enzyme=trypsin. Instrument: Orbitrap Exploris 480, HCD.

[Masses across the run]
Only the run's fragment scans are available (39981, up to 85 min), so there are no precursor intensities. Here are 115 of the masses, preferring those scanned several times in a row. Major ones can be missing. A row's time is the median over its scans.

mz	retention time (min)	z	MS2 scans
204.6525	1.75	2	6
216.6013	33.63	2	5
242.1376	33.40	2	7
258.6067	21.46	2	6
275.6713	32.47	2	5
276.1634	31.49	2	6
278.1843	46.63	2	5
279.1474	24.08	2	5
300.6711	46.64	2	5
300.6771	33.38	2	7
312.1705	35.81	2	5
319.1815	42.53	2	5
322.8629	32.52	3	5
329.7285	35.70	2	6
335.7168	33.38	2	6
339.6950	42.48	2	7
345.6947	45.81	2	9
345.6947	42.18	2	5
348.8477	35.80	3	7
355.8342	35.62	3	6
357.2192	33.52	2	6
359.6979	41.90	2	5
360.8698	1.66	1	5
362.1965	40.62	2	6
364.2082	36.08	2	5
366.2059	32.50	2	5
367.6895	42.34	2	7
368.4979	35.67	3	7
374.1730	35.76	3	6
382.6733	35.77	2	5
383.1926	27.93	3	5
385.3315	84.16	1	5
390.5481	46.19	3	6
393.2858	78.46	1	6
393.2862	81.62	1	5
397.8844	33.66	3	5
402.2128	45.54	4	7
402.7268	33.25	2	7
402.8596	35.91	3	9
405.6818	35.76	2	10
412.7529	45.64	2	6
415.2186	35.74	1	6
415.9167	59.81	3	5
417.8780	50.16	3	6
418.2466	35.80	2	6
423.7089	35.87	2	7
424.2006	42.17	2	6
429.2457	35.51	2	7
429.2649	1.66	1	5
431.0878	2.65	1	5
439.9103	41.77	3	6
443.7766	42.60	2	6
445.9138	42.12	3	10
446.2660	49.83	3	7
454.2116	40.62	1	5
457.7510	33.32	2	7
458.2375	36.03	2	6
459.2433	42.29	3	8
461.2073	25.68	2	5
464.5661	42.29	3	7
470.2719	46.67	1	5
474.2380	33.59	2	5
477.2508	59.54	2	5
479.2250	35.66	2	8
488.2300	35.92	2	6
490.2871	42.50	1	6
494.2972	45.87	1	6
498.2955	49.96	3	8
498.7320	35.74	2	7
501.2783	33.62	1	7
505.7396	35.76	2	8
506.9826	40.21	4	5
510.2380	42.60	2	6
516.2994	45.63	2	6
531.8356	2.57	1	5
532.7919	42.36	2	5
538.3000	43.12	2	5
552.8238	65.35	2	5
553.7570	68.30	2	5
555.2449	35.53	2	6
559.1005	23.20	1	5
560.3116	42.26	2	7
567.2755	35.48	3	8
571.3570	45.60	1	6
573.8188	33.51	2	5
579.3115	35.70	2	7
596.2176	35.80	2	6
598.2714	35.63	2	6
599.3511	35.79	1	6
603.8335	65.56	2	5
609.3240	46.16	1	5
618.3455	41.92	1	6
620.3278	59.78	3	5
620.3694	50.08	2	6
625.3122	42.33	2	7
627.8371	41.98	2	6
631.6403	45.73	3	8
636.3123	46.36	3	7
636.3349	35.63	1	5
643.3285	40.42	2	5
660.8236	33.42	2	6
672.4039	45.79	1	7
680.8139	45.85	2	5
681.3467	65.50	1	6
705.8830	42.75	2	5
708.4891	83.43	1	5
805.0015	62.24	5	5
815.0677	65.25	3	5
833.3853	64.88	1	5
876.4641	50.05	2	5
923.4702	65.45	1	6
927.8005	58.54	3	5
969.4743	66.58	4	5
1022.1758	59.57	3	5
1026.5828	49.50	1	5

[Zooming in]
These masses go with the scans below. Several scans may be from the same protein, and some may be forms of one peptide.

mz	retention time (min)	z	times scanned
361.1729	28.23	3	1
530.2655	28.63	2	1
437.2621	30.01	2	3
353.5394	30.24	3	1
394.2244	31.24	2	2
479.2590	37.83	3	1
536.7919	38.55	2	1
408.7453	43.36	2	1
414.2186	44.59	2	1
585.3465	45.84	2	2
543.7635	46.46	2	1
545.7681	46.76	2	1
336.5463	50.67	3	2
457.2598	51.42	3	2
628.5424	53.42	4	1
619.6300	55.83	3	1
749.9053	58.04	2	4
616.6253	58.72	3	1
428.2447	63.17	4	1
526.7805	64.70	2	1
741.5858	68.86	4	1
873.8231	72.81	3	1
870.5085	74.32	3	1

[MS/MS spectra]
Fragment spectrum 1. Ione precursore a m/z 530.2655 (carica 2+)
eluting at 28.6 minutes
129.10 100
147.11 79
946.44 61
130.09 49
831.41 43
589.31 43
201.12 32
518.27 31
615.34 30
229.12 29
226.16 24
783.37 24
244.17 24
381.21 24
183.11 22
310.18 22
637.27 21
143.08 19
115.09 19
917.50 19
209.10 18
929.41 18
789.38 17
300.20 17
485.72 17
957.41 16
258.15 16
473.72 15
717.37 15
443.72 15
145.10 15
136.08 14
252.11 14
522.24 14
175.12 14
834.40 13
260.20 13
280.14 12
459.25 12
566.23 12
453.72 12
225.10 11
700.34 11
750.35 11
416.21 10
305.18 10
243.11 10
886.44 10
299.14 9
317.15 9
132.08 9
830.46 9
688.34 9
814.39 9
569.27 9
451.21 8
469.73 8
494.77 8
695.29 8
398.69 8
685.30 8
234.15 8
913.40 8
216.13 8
Suggested sequence: LDNQAHAYK (confident)
Matched peaks: 147.11 y(1); 310.18 y(2); 381.21 y(3); 518.27 y(4); 589.31 y(5); 717.37 y(6); 831.41 y(7); 416.21 y(7)(2+); 946.44 y(8); 473.72 y(8)(2+); 229.12 b(2); 750.35 b(7); 129.10 y(1)-H2O; 130.09 y(1)-NH3; 700.34 y(6)-NH3; 814.39 y(7)-NH3; 929.41 y(8)-NH3; 201.12 a(2); 209.10 internal AH; 243.11 internal NQ; 280.14 internal AHA; 451.21 internal NQAH; 136.08 immonium Y

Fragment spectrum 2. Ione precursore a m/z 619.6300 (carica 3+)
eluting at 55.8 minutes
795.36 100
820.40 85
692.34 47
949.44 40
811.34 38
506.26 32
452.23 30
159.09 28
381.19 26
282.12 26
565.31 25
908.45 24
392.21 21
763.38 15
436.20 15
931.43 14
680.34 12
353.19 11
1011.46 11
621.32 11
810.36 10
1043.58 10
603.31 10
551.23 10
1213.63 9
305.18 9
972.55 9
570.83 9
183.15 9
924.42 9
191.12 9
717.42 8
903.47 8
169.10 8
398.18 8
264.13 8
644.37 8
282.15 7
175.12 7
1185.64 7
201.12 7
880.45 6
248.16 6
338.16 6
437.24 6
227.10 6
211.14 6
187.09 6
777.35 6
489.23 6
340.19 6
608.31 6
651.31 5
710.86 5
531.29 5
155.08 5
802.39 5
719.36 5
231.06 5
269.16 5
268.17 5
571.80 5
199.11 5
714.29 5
Suggested sequence: GSHVAIDDIEGAWNSGTK (confident)
Matched peaks: 248.16 y(2); 305.18 y(3); 392.21 y(4); 506.26 y(5); 692.34 y(6); 763.38 y(7); 820.40 y(8); 949.44 y(9); 282.12 b(3); 381.19 b(4); 452.23 b(5); 565.31 b(6); 680.34 b(7); 795.36 b(8); 398.18 b(8)(2+); 908.45 b(9); 489.23 y(5)-NH3; 338.16 y(6)-NH3(2+); 802.39 y(8)-H2O; 931.43 y(9)-H2O; 777.35 b(8)-H2O; 353.19 a(4); 880.45 a(9); 231.06 internal DD; 159.09 immonium W

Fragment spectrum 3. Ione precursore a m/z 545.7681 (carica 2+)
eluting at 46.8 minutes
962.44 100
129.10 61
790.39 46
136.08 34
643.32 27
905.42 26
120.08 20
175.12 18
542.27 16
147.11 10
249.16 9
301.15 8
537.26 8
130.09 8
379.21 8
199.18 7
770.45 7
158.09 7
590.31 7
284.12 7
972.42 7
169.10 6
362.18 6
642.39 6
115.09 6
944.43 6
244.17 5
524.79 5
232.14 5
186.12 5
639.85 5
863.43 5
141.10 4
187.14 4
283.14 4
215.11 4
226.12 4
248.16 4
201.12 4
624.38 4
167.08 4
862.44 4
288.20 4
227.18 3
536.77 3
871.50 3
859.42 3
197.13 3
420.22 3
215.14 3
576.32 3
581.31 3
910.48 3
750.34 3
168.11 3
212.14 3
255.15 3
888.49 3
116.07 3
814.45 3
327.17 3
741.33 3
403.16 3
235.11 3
Suggested sequence: KGN(+0.98)FTYFGR (confident)
Matched peaks: 175.12 y(1); 232.14 y(2); 379.21 y(3); 542.27 y(4); 643.32 y(5); 790.39 y(6); 905.42 y(7); 962.44 y(8); 186.12 b(2); 301.15 b(3); 158.09 y(1)-NH3; 215.11 y(2)-NH3; 362.18 y(3)-NH3; 944.43 y(8)-H2O; 168.11 b(2)-H2O; 169.10 b(2)-NH3; 283.14 b(3)-H2O; 284.12 b(3)-NH3; 536.77 precursor-H2O(2+); 537.26 precursor-NH3(2+); 120.08 immonium F; 136.08 immonium Y

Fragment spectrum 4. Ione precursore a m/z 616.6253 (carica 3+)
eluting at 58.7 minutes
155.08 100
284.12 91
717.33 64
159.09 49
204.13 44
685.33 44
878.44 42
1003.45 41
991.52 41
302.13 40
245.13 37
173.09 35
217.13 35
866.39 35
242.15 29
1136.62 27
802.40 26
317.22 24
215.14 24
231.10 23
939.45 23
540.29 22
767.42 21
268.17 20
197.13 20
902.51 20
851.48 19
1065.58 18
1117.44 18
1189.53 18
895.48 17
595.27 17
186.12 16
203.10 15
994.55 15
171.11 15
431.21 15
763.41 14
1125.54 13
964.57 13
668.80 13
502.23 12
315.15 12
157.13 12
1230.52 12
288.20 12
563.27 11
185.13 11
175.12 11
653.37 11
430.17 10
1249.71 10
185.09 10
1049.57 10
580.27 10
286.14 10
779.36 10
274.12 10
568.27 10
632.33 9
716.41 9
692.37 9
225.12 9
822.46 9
Suggested sequence: ATEIPFWHSM(+15.99)EGELGK (confident)
Matched peaks: 204.13 y(2); 317.22 y(3); 632.33 y(6); 779.36 y(7); 866.39 y(8); 1003.45 y(9); 502.23 y(9)(2+); 1189.53 y(10); 595.27 y(10)(2+); 668.80 y(11)(2+); 717.33 y(12)(2+); 173.09 b(2); 302.13 b(3); 186.12 y(2)-H2O; 802.40 y(8)-CH4SO; 939.45 y(9)-CH4SO; 1125.54 y(10)-CH4SO; 563.27 y(10)-CH4SO(2+); 685.33 y(12)-CH4SO(2+); 155.08 b(2)-H2O; 284.12 b(3)-H2O; 171.11 internal LG; 203.10 internal TE-CO; 217.13 internal PF-CO; 231.10 internal TE; 245.13 internal PF; 431.21 internal PFW; 568.27 internal PFWH; 159.09 immonium W

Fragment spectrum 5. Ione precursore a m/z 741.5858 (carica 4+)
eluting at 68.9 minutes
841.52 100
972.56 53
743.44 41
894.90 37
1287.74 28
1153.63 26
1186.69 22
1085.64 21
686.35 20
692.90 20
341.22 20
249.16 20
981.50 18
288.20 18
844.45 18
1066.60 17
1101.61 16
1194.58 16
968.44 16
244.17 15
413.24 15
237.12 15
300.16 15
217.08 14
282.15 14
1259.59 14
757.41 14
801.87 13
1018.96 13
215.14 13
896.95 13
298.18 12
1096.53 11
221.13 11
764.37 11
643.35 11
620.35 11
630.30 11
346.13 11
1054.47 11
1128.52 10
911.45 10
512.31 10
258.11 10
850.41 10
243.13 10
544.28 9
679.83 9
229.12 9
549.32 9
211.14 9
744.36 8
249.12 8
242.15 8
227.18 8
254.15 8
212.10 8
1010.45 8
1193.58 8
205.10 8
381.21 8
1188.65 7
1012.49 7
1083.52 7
Suggested sequence: SLYSEEFATFGEDEVYDHSHAGGFIR (confident)
Matched peaks: 288.20 y(2); 549.32 y(5); 620.35 y(6); 757.41 y(7); 844.45 y(8); 981.50 y(9); 1096.53 y(10); 1259.59 y(11); 630.30 y(11)(2+); 679.83 y(12)(2+); 744.36 y(13)(2+); 801.87 y(14)(2+); 894.90 y(16)(2+); 968.44 y(17)(2+); 1018.96 y(18)(2+); 1010.45 b(9)-H2O; 346.13 internal SEE

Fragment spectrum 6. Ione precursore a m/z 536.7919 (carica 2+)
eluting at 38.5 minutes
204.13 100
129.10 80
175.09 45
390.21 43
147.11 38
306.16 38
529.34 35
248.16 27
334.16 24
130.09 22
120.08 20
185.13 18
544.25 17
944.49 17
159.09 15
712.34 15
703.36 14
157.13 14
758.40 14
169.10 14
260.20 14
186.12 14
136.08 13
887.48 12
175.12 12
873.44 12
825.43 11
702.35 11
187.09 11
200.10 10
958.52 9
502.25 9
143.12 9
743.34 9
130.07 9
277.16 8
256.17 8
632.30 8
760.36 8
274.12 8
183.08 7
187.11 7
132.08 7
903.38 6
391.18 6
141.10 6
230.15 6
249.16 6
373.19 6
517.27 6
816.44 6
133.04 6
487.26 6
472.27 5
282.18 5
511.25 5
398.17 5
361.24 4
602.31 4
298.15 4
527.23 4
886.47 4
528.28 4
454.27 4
Suggested sequence: KWNDPAITK (confident)
Matched peaks: 147.11 y(1); 248.16 y(2); 361.24 y(3); 529.34 y(5); 758.40 y(7); 944.49 y(8); 544.25 b(4); 712.34 b(6); 825.43 b(7); 129.10 y(1)-H2O; 130.09 y(1)-NH3; 230.15 y(2)-H2O; 256.17 y(5)-H2O(2+); 298.15 b(2)-NH3; 527.23 b(4)-NH3; 528.28 precursor-NH3(2+); 282.18 internal PAI; 398.17 internal NDPA; 159.09 immonium W

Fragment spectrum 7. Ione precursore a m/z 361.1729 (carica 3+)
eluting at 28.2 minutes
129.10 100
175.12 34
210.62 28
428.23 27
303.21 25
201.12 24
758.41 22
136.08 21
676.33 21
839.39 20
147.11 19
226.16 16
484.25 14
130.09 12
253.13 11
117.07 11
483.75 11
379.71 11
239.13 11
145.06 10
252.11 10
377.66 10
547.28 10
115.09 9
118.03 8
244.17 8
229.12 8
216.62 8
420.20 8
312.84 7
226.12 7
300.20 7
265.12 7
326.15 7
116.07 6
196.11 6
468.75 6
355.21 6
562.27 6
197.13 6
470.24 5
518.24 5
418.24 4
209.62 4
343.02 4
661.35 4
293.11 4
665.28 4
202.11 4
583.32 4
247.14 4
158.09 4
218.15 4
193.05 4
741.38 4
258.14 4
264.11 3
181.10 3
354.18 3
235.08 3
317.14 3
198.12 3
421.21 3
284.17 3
Suggested sequence: FRSGGGDGNSK (tentative)
Matched peaks: 147.11 y(1); 196.11 b(3)(2+); 253.13 b(5)(2+); 562.27 b(6); 129.10 y(1)-H2O; 130.09 y(1)-NH3; 252.11 y(5)-NH3(2+)

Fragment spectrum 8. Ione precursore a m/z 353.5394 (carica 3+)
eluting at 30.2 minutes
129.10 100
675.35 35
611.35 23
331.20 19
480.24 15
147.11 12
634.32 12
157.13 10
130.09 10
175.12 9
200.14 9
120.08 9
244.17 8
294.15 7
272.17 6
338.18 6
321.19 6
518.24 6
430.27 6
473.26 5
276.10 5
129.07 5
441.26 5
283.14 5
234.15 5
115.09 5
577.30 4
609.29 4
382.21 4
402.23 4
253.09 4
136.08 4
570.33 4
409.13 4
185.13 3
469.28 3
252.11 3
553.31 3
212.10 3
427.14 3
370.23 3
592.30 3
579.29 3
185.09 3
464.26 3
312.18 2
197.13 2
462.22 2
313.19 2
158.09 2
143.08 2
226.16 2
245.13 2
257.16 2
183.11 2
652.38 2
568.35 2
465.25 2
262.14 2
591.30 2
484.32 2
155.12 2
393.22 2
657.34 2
Suggested sequence: LAAKPNAVM(+15.99)K (confident)
Matched peaks: 147.11 y(1); 294.15 y(2); 393.22 y(3); 464.26 y(4); 675.35 y(6); 338.18 y(6)(2+); 402.23 y(7)(2+); 473.26 y(9)(2+); 185.13 b(2); 129.10 y(1)-H2O; 130.09 y(1)-NH3; 611.35 y(6)-CH4SO; 370.23 y(7)-CH4SO(2+); 441.26 y(9)-CH4SO(2+); 157.13 a(2); 283.14 internal PNA; 382.21 internal PNAV
Probable co-eluting peptide: AGM(+15.99)VPSK (2+, m/z 353.18): 129.07 b(2); 234.15 y(2); 276.10 b(3); 331.20 y(3); 430.27 y(4); 577.30 y(5); 634.32 y(6)

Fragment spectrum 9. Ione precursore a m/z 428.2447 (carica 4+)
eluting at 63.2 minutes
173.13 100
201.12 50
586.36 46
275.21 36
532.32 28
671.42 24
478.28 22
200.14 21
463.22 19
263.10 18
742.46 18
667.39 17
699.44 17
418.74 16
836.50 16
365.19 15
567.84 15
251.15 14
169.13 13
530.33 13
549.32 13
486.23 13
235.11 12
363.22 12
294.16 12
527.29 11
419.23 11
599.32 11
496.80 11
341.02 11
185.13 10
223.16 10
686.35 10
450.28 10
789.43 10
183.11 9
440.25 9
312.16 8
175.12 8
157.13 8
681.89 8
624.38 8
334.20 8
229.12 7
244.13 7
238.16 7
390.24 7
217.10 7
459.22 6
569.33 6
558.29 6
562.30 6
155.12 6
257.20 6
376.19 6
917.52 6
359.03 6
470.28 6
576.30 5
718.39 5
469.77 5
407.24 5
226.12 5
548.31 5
Suggested sequence: TVFDLAAGVHLPVDKK (confident)
Matched peaks: 275.21 y(2); 390.24 y(3); 586.36 y(5); 699.44 y(6); 836.50 y(7); 496.80 y(9)(2+); 532.32 y(10)(2+); 567.84 y(11)(2+); 624.38 y(12)(2+); 681.89 y(13)(2+); 201.12 b(2); 463.22 b(4); 576.30 b(5); 257.20 y(2)-H2O; 569.33 y(5)-NH3; 183.11 b(2)-H2O; 558.29 b(5)-H2O; 173.13 a(2); 548.31 a(5); 157.13 internal LA-CO; 185.13 internal LA; 223.16 internal HL-CO; 229.12 internal DL; 235.11 internal FD-CO; 244.13 internal DK; 251.15 internal HL; 263.10 internal FD; 294.16 internal GVH; 312.16 internal PVD; 365.19 internal AGVH; 376.19 internal FDL; 407.24 internal GVHL; 440.25 internal PVDK

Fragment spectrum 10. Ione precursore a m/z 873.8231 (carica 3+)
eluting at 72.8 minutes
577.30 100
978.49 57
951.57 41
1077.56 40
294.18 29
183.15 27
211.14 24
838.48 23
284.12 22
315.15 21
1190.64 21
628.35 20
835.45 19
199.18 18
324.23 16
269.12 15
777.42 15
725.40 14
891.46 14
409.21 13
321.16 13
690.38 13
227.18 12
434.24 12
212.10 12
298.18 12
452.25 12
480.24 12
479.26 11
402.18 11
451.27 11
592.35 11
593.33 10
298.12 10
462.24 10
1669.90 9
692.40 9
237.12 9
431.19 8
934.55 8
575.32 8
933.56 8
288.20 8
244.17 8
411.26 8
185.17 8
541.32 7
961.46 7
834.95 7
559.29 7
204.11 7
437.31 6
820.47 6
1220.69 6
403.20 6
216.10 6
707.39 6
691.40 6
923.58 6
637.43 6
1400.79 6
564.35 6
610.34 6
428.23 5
Suggested sequence: IIWQSPLIPN(+0.98)GPILVSNALPAEFK with an M+1 precursor (leaning)
Matched peaks: 294.18 y(2); 227.18 b(2); 541.32 b(4); 628.35 b(5); 725.40 b(6); 838.48 b(7); 951.57 b(8); 480.24 y(9)-NH3(2+); 777.42 y(15)-NH3(2+); 610.34 b(5)-H2O; 707.39 b(6)-H2O; 820.47 b(7)-H2O; 933.56 b(8)-H2O; 199.18 a(2); 923.58 a(8); 298.18 internal SPL; 324.23 internal PLI; 402.18 internal WQS; 411.26 internal SPLI; 428.23 internal IWQ; 593.33 internal PLIPN(+0.98)G; 934.55 b(8)-H2O 13C

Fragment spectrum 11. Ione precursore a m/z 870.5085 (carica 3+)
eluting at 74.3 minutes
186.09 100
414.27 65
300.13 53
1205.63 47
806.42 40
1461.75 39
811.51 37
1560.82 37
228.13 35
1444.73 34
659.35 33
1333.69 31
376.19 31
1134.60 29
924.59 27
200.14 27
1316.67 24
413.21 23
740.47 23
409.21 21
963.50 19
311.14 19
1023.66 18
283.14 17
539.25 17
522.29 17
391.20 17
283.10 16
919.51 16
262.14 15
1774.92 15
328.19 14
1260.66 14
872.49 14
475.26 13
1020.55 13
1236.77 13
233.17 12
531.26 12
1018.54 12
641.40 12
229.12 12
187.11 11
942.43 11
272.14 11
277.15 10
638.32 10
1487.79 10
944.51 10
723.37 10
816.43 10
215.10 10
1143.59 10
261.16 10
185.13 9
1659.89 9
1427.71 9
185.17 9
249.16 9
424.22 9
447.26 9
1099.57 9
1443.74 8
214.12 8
Suggested sequence: LAADGLFQFPTVIGGVVLAVNIPGIK (fairly confident)
Matched peaks: 414.27 y(4); 641.40 y(6); 740.47 y(7); 811.51 y(8); 924.59 y(9); 1023.66 y(10); 1236.77 y(13); 185.13 b(2); 816.43 b(8); 963.50 b(9); 1260.66 b(12); 1487.79 b(15); 1143.59 b(11)-H2O; 214.12 internal GGV; 228.13 internal IGG

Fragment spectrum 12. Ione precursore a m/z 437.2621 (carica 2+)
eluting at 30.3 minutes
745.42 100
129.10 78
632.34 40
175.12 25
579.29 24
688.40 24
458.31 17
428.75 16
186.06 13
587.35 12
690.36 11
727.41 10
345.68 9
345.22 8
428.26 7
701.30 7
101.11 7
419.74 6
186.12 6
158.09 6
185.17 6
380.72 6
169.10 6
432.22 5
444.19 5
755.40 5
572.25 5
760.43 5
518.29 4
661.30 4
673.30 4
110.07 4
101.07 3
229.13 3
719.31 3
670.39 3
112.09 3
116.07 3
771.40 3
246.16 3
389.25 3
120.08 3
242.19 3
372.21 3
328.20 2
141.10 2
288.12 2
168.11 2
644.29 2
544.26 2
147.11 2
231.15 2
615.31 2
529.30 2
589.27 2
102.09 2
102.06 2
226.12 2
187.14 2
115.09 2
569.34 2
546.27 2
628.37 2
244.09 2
Suggested sequence: KGTEIVAR (confident)
Matched peaks: 175.12 y(1); 246.16 y(2); 345.22 y(3); 458.31 y(4); 587.35 y(5); 688.40 y(6); 745.42 y(7); 186.12 b(2); 529.30 b(5); 628.37 b(6); 158.09 y(1)-NH3; 229.13 y(2)-NH3; 328.20 y(3)-NH3; 569.34 y(5)-H2O; 670.39 y(6)-H2O; 727.41 y(7)-H2O; 168.11 b(2)-H2O; 169.10 b(2)-NH3; 101.11 a(1); 428.26 precursor-H2O(2+); 428.75 precursor-NH3(2+); 288.12 internal GTE; 102.06 immonium E; 112.09 immonium R-NH3

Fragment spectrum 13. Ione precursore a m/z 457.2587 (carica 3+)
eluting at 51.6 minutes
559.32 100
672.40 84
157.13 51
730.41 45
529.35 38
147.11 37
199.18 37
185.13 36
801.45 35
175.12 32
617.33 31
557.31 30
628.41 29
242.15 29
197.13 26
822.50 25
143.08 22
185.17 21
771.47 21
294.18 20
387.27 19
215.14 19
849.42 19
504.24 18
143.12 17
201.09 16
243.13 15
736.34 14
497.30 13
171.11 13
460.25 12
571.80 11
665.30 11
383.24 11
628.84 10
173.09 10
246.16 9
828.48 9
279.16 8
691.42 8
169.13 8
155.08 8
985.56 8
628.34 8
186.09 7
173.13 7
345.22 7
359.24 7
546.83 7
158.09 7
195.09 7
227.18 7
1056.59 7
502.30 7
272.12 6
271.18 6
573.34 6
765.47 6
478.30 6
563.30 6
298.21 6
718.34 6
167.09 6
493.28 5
Suggested sequence: LAEAYGHVGIAIR (confident)
Matched peaks: 175.12 y(1); 359.24 y(3); 529.35 y(5); 628.41 y(6); 765.47 y(7); 383.24 y(7)(2+); 822.50 y(8); 985.56 y(9); 493.28 y(9)(2+); 1056.59 y(10); 628.84 y(12)(2+); 185.13 b(2); 158.09 y(1)-NH3; 271.18 y(2)-NH3; 157.13 a(2); 242.15 internal GIA; 272.12 internal AEA; 298.21 internal IAI

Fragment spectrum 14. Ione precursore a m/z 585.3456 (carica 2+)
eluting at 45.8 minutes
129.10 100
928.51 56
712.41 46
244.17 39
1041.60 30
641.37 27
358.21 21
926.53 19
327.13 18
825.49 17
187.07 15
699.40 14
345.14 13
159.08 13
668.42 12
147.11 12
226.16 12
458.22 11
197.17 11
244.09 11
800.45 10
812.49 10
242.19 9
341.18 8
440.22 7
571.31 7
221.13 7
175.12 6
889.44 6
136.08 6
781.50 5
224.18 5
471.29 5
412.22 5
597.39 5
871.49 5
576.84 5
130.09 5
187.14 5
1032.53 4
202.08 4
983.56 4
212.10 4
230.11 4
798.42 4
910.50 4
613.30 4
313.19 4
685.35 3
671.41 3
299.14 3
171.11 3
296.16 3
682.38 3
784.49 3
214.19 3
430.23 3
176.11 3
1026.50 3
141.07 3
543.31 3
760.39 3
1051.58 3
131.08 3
Suggested sequence: KLGATDLINPK (confident)
Matched peaks: 147.11 y(1); 244.17 y(2); 358.21 y(3); 800.45 y(7); 871.49 y(8); 928.51 y(9); 1041.60 y(10); 242.19 b(2); 471.29 b(5); 699.40 b(7); 812.49 b(8); 926.53 b(9); 129.10 y(1)-H2O; 130.09 y(1)-NH3; 226.16 y(2)-H2O; 341.18 y(3)-NH3; 910.50 y(9)-H2O; 224.18 b(2)-H2O; 682.38 b(7)-NH3; 214.19 a(2); 671.41 a(7); 784.49 a(8); 576.84 precursor-NH3(2+); 212.10 internal GAT-H2O; 230.11 internal GAT; 345.14 internal GATD

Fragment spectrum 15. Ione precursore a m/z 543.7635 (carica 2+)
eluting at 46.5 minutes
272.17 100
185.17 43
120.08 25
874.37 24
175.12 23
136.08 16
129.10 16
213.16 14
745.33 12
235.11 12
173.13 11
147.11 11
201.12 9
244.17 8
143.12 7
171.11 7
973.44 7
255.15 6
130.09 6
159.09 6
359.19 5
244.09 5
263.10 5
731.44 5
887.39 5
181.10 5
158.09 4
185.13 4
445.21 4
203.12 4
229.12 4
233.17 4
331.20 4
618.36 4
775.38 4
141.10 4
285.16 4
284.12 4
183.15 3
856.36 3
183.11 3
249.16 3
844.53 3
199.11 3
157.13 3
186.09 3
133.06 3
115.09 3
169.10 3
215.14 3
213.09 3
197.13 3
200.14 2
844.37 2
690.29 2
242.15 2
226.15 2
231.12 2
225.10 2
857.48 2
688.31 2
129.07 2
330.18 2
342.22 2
Suggested sequence: IVEGWDDPR (confident)
Matched peaks: 175.12 y(1); 272.17 y(2); 688.31 y(5); 745.33 y(6); 874.37 y(7); 973.44 y(8); 213.16 b(2); 158.09 y(1)-NH3; 255.15 y(2)-NH3; 856.36 y(7)-H2O; 185.17 a(2); 201.12 internal VE-CO; 213.09 internal DP; 229.12 internal VE; 159.09 immonium W

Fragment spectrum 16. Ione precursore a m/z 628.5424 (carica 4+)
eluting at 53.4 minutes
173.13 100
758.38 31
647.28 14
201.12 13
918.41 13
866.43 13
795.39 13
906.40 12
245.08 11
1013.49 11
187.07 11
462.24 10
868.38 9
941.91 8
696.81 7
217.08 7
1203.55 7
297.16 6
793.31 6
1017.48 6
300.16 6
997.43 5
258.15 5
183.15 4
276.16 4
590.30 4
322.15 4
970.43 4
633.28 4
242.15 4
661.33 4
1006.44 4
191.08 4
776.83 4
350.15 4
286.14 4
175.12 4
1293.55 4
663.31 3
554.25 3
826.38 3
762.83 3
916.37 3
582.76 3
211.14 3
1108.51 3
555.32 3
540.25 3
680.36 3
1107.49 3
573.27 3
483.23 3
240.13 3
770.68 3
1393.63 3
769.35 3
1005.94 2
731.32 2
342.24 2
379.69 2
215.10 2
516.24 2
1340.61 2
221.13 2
Suggested sequence: TVDALQFHEQ(+0.98)HGEVC(+57.02)PAQWEK with an M+1 precursor (fairly confident)
Matched peaks: 276.16 y(2); 462.24 y(3); 590.30 y(4); 661.33 y(5); 758.38 y(6); 379.69 y(6)(2+); 918.41 y(7); 1017.48 y(8); 1203.55 y(10); 1340.61 y(11); 868.38 y(14)(2+); 941.91 y(15)(2+); 1005.94 y(16)(2+); 770.68 y(19)(3+); 201.12 b(2); 258.15 y(2)-H2O; 573.27 y(4)-NH3; 997.43 y(16)-NH3(2+); 173.13 a(2); 187.07 internal DA; 215.10 internal VD; 242.15 internal LQ; 286.14 internal VDA; 297.16 internal PAQ; 300.16 internal DAL; 483.23 internal PAQW; 1006.44 y(16)(2+) 13C

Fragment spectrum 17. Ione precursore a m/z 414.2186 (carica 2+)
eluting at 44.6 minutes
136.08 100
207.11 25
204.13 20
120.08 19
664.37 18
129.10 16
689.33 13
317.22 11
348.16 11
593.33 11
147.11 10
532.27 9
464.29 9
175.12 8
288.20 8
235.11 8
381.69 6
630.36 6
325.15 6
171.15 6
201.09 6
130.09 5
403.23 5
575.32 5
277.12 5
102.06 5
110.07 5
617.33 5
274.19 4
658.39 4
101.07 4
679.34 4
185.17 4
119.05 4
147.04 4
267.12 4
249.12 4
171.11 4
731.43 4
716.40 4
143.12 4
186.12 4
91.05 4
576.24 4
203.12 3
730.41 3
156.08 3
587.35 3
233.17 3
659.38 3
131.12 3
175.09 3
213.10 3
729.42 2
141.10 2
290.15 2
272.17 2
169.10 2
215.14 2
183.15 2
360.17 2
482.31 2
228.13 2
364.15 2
Suggested sequence: YAEFIGK (confident)
Matched peaks: 147.11 y(1); 204.13 y(2); 317.22 y(3); 464.29 y(4); 593.33 y(5); 664.37 y(6); 235.11 b(2); 364.15 b(3); 129.10 y(1)-H2O; 130.09 y(1)-NH3; 186.12 y(2)-H2O; 575.32 y(5)-H2O; 207.11 a(2); 143.12 internal IG-CO; 171.11 internal IG; 201.09 internal AE; 249.12 internal EF-CO; 277.12 internal EF; 348.16 internal AEF; 102.06 immonium E; 120.08 immonium F; 136.08 immonium Y

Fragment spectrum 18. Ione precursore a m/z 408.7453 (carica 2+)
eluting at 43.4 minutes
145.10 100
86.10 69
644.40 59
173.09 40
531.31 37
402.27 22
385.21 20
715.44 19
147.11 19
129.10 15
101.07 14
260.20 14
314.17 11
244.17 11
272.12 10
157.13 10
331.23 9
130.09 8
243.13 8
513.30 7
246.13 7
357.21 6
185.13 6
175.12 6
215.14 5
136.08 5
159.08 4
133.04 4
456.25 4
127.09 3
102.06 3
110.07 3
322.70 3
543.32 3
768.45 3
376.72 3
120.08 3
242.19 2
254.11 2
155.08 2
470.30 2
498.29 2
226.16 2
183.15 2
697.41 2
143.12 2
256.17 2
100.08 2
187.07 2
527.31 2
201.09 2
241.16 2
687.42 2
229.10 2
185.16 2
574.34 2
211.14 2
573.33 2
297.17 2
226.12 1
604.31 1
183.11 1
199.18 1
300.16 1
Suggested sequence: TAIEAALK (confident)
Matched peaks: 147.11 y(1); 260.20 y(2); 331.23 y(3); 402.27 y(4); 531.31 y(5); 644.40 y(6); 322.70 y(6)(2+); 715.44 y(7); 173.09 b(2); 129.10 y(1)-H2O; 130.09 y(1)-NH3; 242.19 y(2)-H2O; 513.30 y(5)-H2O; 155.08 b(2)-H2O; 145.10 a(2); 157.13 internal AI-CO; 185.13 internal AI; 201.09 internal EA; 215.14 internal IE-CO; 243.13 internal IE; 254.11 internal EAA-H2O; 256.17 internal AAL; 272.12 internal EAA; 314.17 internal AIE; 385.21 internal AIEA; 86.10 immonium L/I; 102.06 immonium E

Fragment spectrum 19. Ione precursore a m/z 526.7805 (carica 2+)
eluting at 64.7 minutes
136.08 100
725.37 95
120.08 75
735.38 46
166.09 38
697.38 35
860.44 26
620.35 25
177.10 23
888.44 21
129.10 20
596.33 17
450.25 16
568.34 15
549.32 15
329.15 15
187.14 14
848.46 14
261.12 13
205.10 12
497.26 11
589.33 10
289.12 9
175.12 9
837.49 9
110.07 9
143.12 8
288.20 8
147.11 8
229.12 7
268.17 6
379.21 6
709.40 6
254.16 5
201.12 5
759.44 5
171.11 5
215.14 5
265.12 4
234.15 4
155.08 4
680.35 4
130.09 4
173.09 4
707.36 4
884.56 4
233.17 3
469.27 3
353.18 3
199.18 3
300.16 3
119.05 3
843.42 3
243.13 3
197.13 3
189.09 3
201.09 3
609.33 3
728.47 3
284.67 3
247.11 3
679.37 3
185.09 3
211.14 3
Suggested sequence: GFIDAVAFGR (confident)
Matched peaks: 175.12 y(1); 379.21 y(3); 450.25 y(4); 549.32 y(5); 620.35 y(6); 735.38 y(7); 848.46 y(8); 205.10 b(2); 177.10 a(2); 300.16 internal IDA; 120.08 immonium F

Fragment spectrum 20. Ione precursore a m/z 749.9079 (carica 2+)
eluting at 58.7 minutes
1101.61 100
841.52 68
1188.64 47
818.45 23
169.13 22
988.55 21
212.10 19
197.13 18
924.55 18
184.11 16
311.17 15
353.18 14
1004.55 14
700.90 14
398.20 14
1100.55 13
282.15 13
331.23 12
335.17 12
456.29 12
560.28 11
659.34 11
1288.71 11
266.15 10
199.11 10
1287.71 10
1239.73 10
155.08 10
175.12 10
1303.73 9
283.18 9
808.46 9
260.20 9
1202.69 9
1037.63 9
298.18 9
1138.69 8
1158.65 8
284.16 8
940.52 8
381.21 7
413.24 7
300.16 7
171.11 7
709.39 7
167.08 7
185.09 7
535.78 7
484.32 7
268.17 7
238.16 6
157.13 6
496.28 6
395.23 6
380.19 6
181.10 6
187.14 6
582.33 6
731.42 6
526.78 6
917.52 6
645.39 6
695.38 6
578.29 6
Suggested sequence: ALTIC(+57.02)TVSDHILR (fairly confident)
Matched peaks: 175.12 y(1); 940.52 y(8); 1100.55 y(9); 268.17 b(3)-H2O; 157.13 a(2)
Probable co-eluting peptide: VPTTLM(+15.99)PVNTVALK (2+, m/z 750.43): 197.13 b(2); 260.20 y(2); 298.18 b(3); 331.23 y(3); 645.39 y(6); 659.34 b(6); 841.52 y(8); 988.55 y(9); 1202.69 y(11); 1303.73 y(12)

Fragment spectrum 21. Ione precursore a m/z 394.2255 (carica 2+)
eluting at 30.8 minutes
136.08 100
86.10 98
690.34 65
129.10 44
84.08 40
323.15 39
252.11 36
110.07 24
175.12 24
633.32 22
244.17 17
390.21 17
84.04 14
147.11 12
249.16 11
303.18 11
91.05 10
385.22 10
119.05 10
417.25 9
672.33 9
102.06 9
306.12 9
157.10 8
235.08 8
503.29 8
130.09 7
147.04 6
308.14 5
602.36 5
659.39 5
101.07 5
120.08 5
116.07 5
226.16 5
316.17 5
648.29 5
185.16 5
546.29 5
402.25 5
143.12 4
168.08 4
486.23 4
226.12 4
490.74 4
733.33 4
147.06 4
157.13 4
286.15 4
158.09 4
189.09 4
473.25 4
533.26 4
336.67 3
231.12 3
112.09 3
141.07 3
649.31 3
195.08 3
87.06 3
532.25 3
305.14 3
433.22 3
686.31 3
Suggested sequence: QGVISQR (confident)
Matched peaks: 175.12 y(1); 303.18 y(2); 390.21 y(3); 503.29 y(4); 602.36 y(5); 659.39 y(6); 286.15 y(2)-NH3; 168.08 b(2)-H2O; 101.07 a(1); 158.09 a(2); 385.22 precursor-H2O(2+); 84.04 immonium Q-NH3; 86.10 immonium L/I; 112.09 immonium R-NH3

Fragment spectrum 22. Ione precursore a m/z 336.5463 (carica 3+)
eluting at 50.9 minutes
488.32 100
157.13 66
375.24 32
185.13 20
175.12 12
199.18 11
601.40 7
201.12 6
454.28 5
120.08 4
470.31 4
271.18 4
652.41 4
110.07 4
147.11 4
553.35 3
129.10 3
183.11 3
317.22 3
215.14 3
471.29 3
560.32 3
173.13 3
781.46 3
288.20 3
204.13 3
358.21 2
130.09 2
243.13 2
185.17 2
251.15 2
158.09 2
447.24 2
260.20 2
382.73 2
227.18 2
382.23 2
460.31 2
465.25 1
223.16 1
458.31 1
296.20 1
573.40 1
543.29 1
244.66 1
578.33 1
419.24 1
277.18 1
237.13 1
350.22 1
Suggested sequence: LIEVVHIGK (fairly confident)
Matched peaks: 147.11 y(1); 204.13 y(2); 317.22 y(3); 454.28 y(4); 553.35 y(5); 277.18 y(5)(2+); 652.41 y(6); 781.46 y(7); 227.18 b(2); 129.10 y(1)-H2O; 130.09 y(1)-NH3; 382.23 y(7)-H2O(2+); 199.18 a(2); 110.07 immonium H

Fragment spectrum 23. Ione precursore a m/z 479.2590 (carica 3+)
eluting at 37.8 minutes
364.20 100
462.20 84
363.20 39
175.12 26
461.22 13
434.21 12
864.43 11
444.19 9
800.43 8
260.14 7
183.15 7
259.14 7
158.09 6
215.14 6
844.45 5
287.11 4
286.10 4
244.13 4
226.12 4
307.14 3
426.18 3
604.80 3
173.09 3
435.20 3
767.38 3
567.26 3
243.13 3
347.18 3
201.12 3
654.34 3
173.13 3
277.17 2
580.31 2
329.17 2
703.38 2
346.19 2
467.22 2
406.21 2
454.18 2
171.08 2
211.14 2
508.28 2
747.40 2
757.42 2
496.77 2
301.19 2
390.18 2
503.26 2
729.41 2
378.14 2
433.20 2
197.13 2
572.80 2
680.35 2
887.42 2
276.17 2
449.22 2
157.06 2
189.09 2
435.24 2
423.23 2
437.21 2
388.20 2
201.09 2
Suggested sequence: KVTDKPSLLM(+15.99)C(+57.02)K (fairly confident)
Matched peaks: 307.14 y(2); 454.18 y(3); 567.26 y(4); 680.35 y(5); 767.38 y(6); 864.43 y(7); 496.77 y(8)(2+); 604.80 y(10)(2+); 654.34 y(11)(2+); 390.18 y(3)-CH4SO; 503.26 y(4)-CH4SO; 703.38 y(6)-CH4SO; 800.43 y(7)-CH4SO; 572.80 y(10)-CH4SO(2+); 211.14 b(2)-NH3

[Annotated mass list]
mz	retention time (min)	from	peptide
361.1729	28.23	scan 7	FRSGGGDGNSK (uncertain)
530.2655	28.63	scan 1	LDNQAHAYK
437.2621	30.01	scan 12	KGTEIVAR
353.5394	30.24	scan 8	LAAKPNAVM(+15.99)K
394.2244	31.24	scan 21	QGVISQR
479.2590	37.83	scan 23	KVTDKPSLLM(+15.99)C(+57.02)K
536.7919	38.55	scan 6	KWNDPAITK
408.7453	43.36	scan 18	TAIEAALK
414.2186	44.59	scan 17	YAEFIGK
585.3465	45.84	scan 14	KLGATDLINPK
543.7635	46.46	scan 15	IVEGWDDPR
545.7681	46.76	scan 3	KGN(+0.98)FTYFGR
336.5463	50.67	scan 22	LIEVVHIGK
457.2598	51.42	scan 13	LAEAYGHVGIAIR
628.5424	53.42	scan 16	TVDALQFHEQ(+0.98)HGEVC(+57.02)PAQWEK with an M+1 precursor
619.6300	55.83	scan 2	GSHVAIDDIEGAWNSGTK
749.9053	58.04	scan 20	ALTIC(+57.02)TVSDHILR
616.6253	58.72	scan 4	ATEIPFWHSM(+15.99)EGELGK
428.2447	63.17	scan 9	TVFDLAAGVHLPVDKK
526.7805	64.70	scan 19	GFIDAVAFGR
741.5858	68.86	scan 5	SLYSEEFATFGEDEVYDHSHAGGFIR
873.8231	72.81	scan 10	IIWQSPLIPN(+0.98)GPILVSNALPAEFK with an M+1 precursor (uncertain)
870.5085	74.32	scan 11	LAADGLFQFPTVIGGVVLAVNIPGIK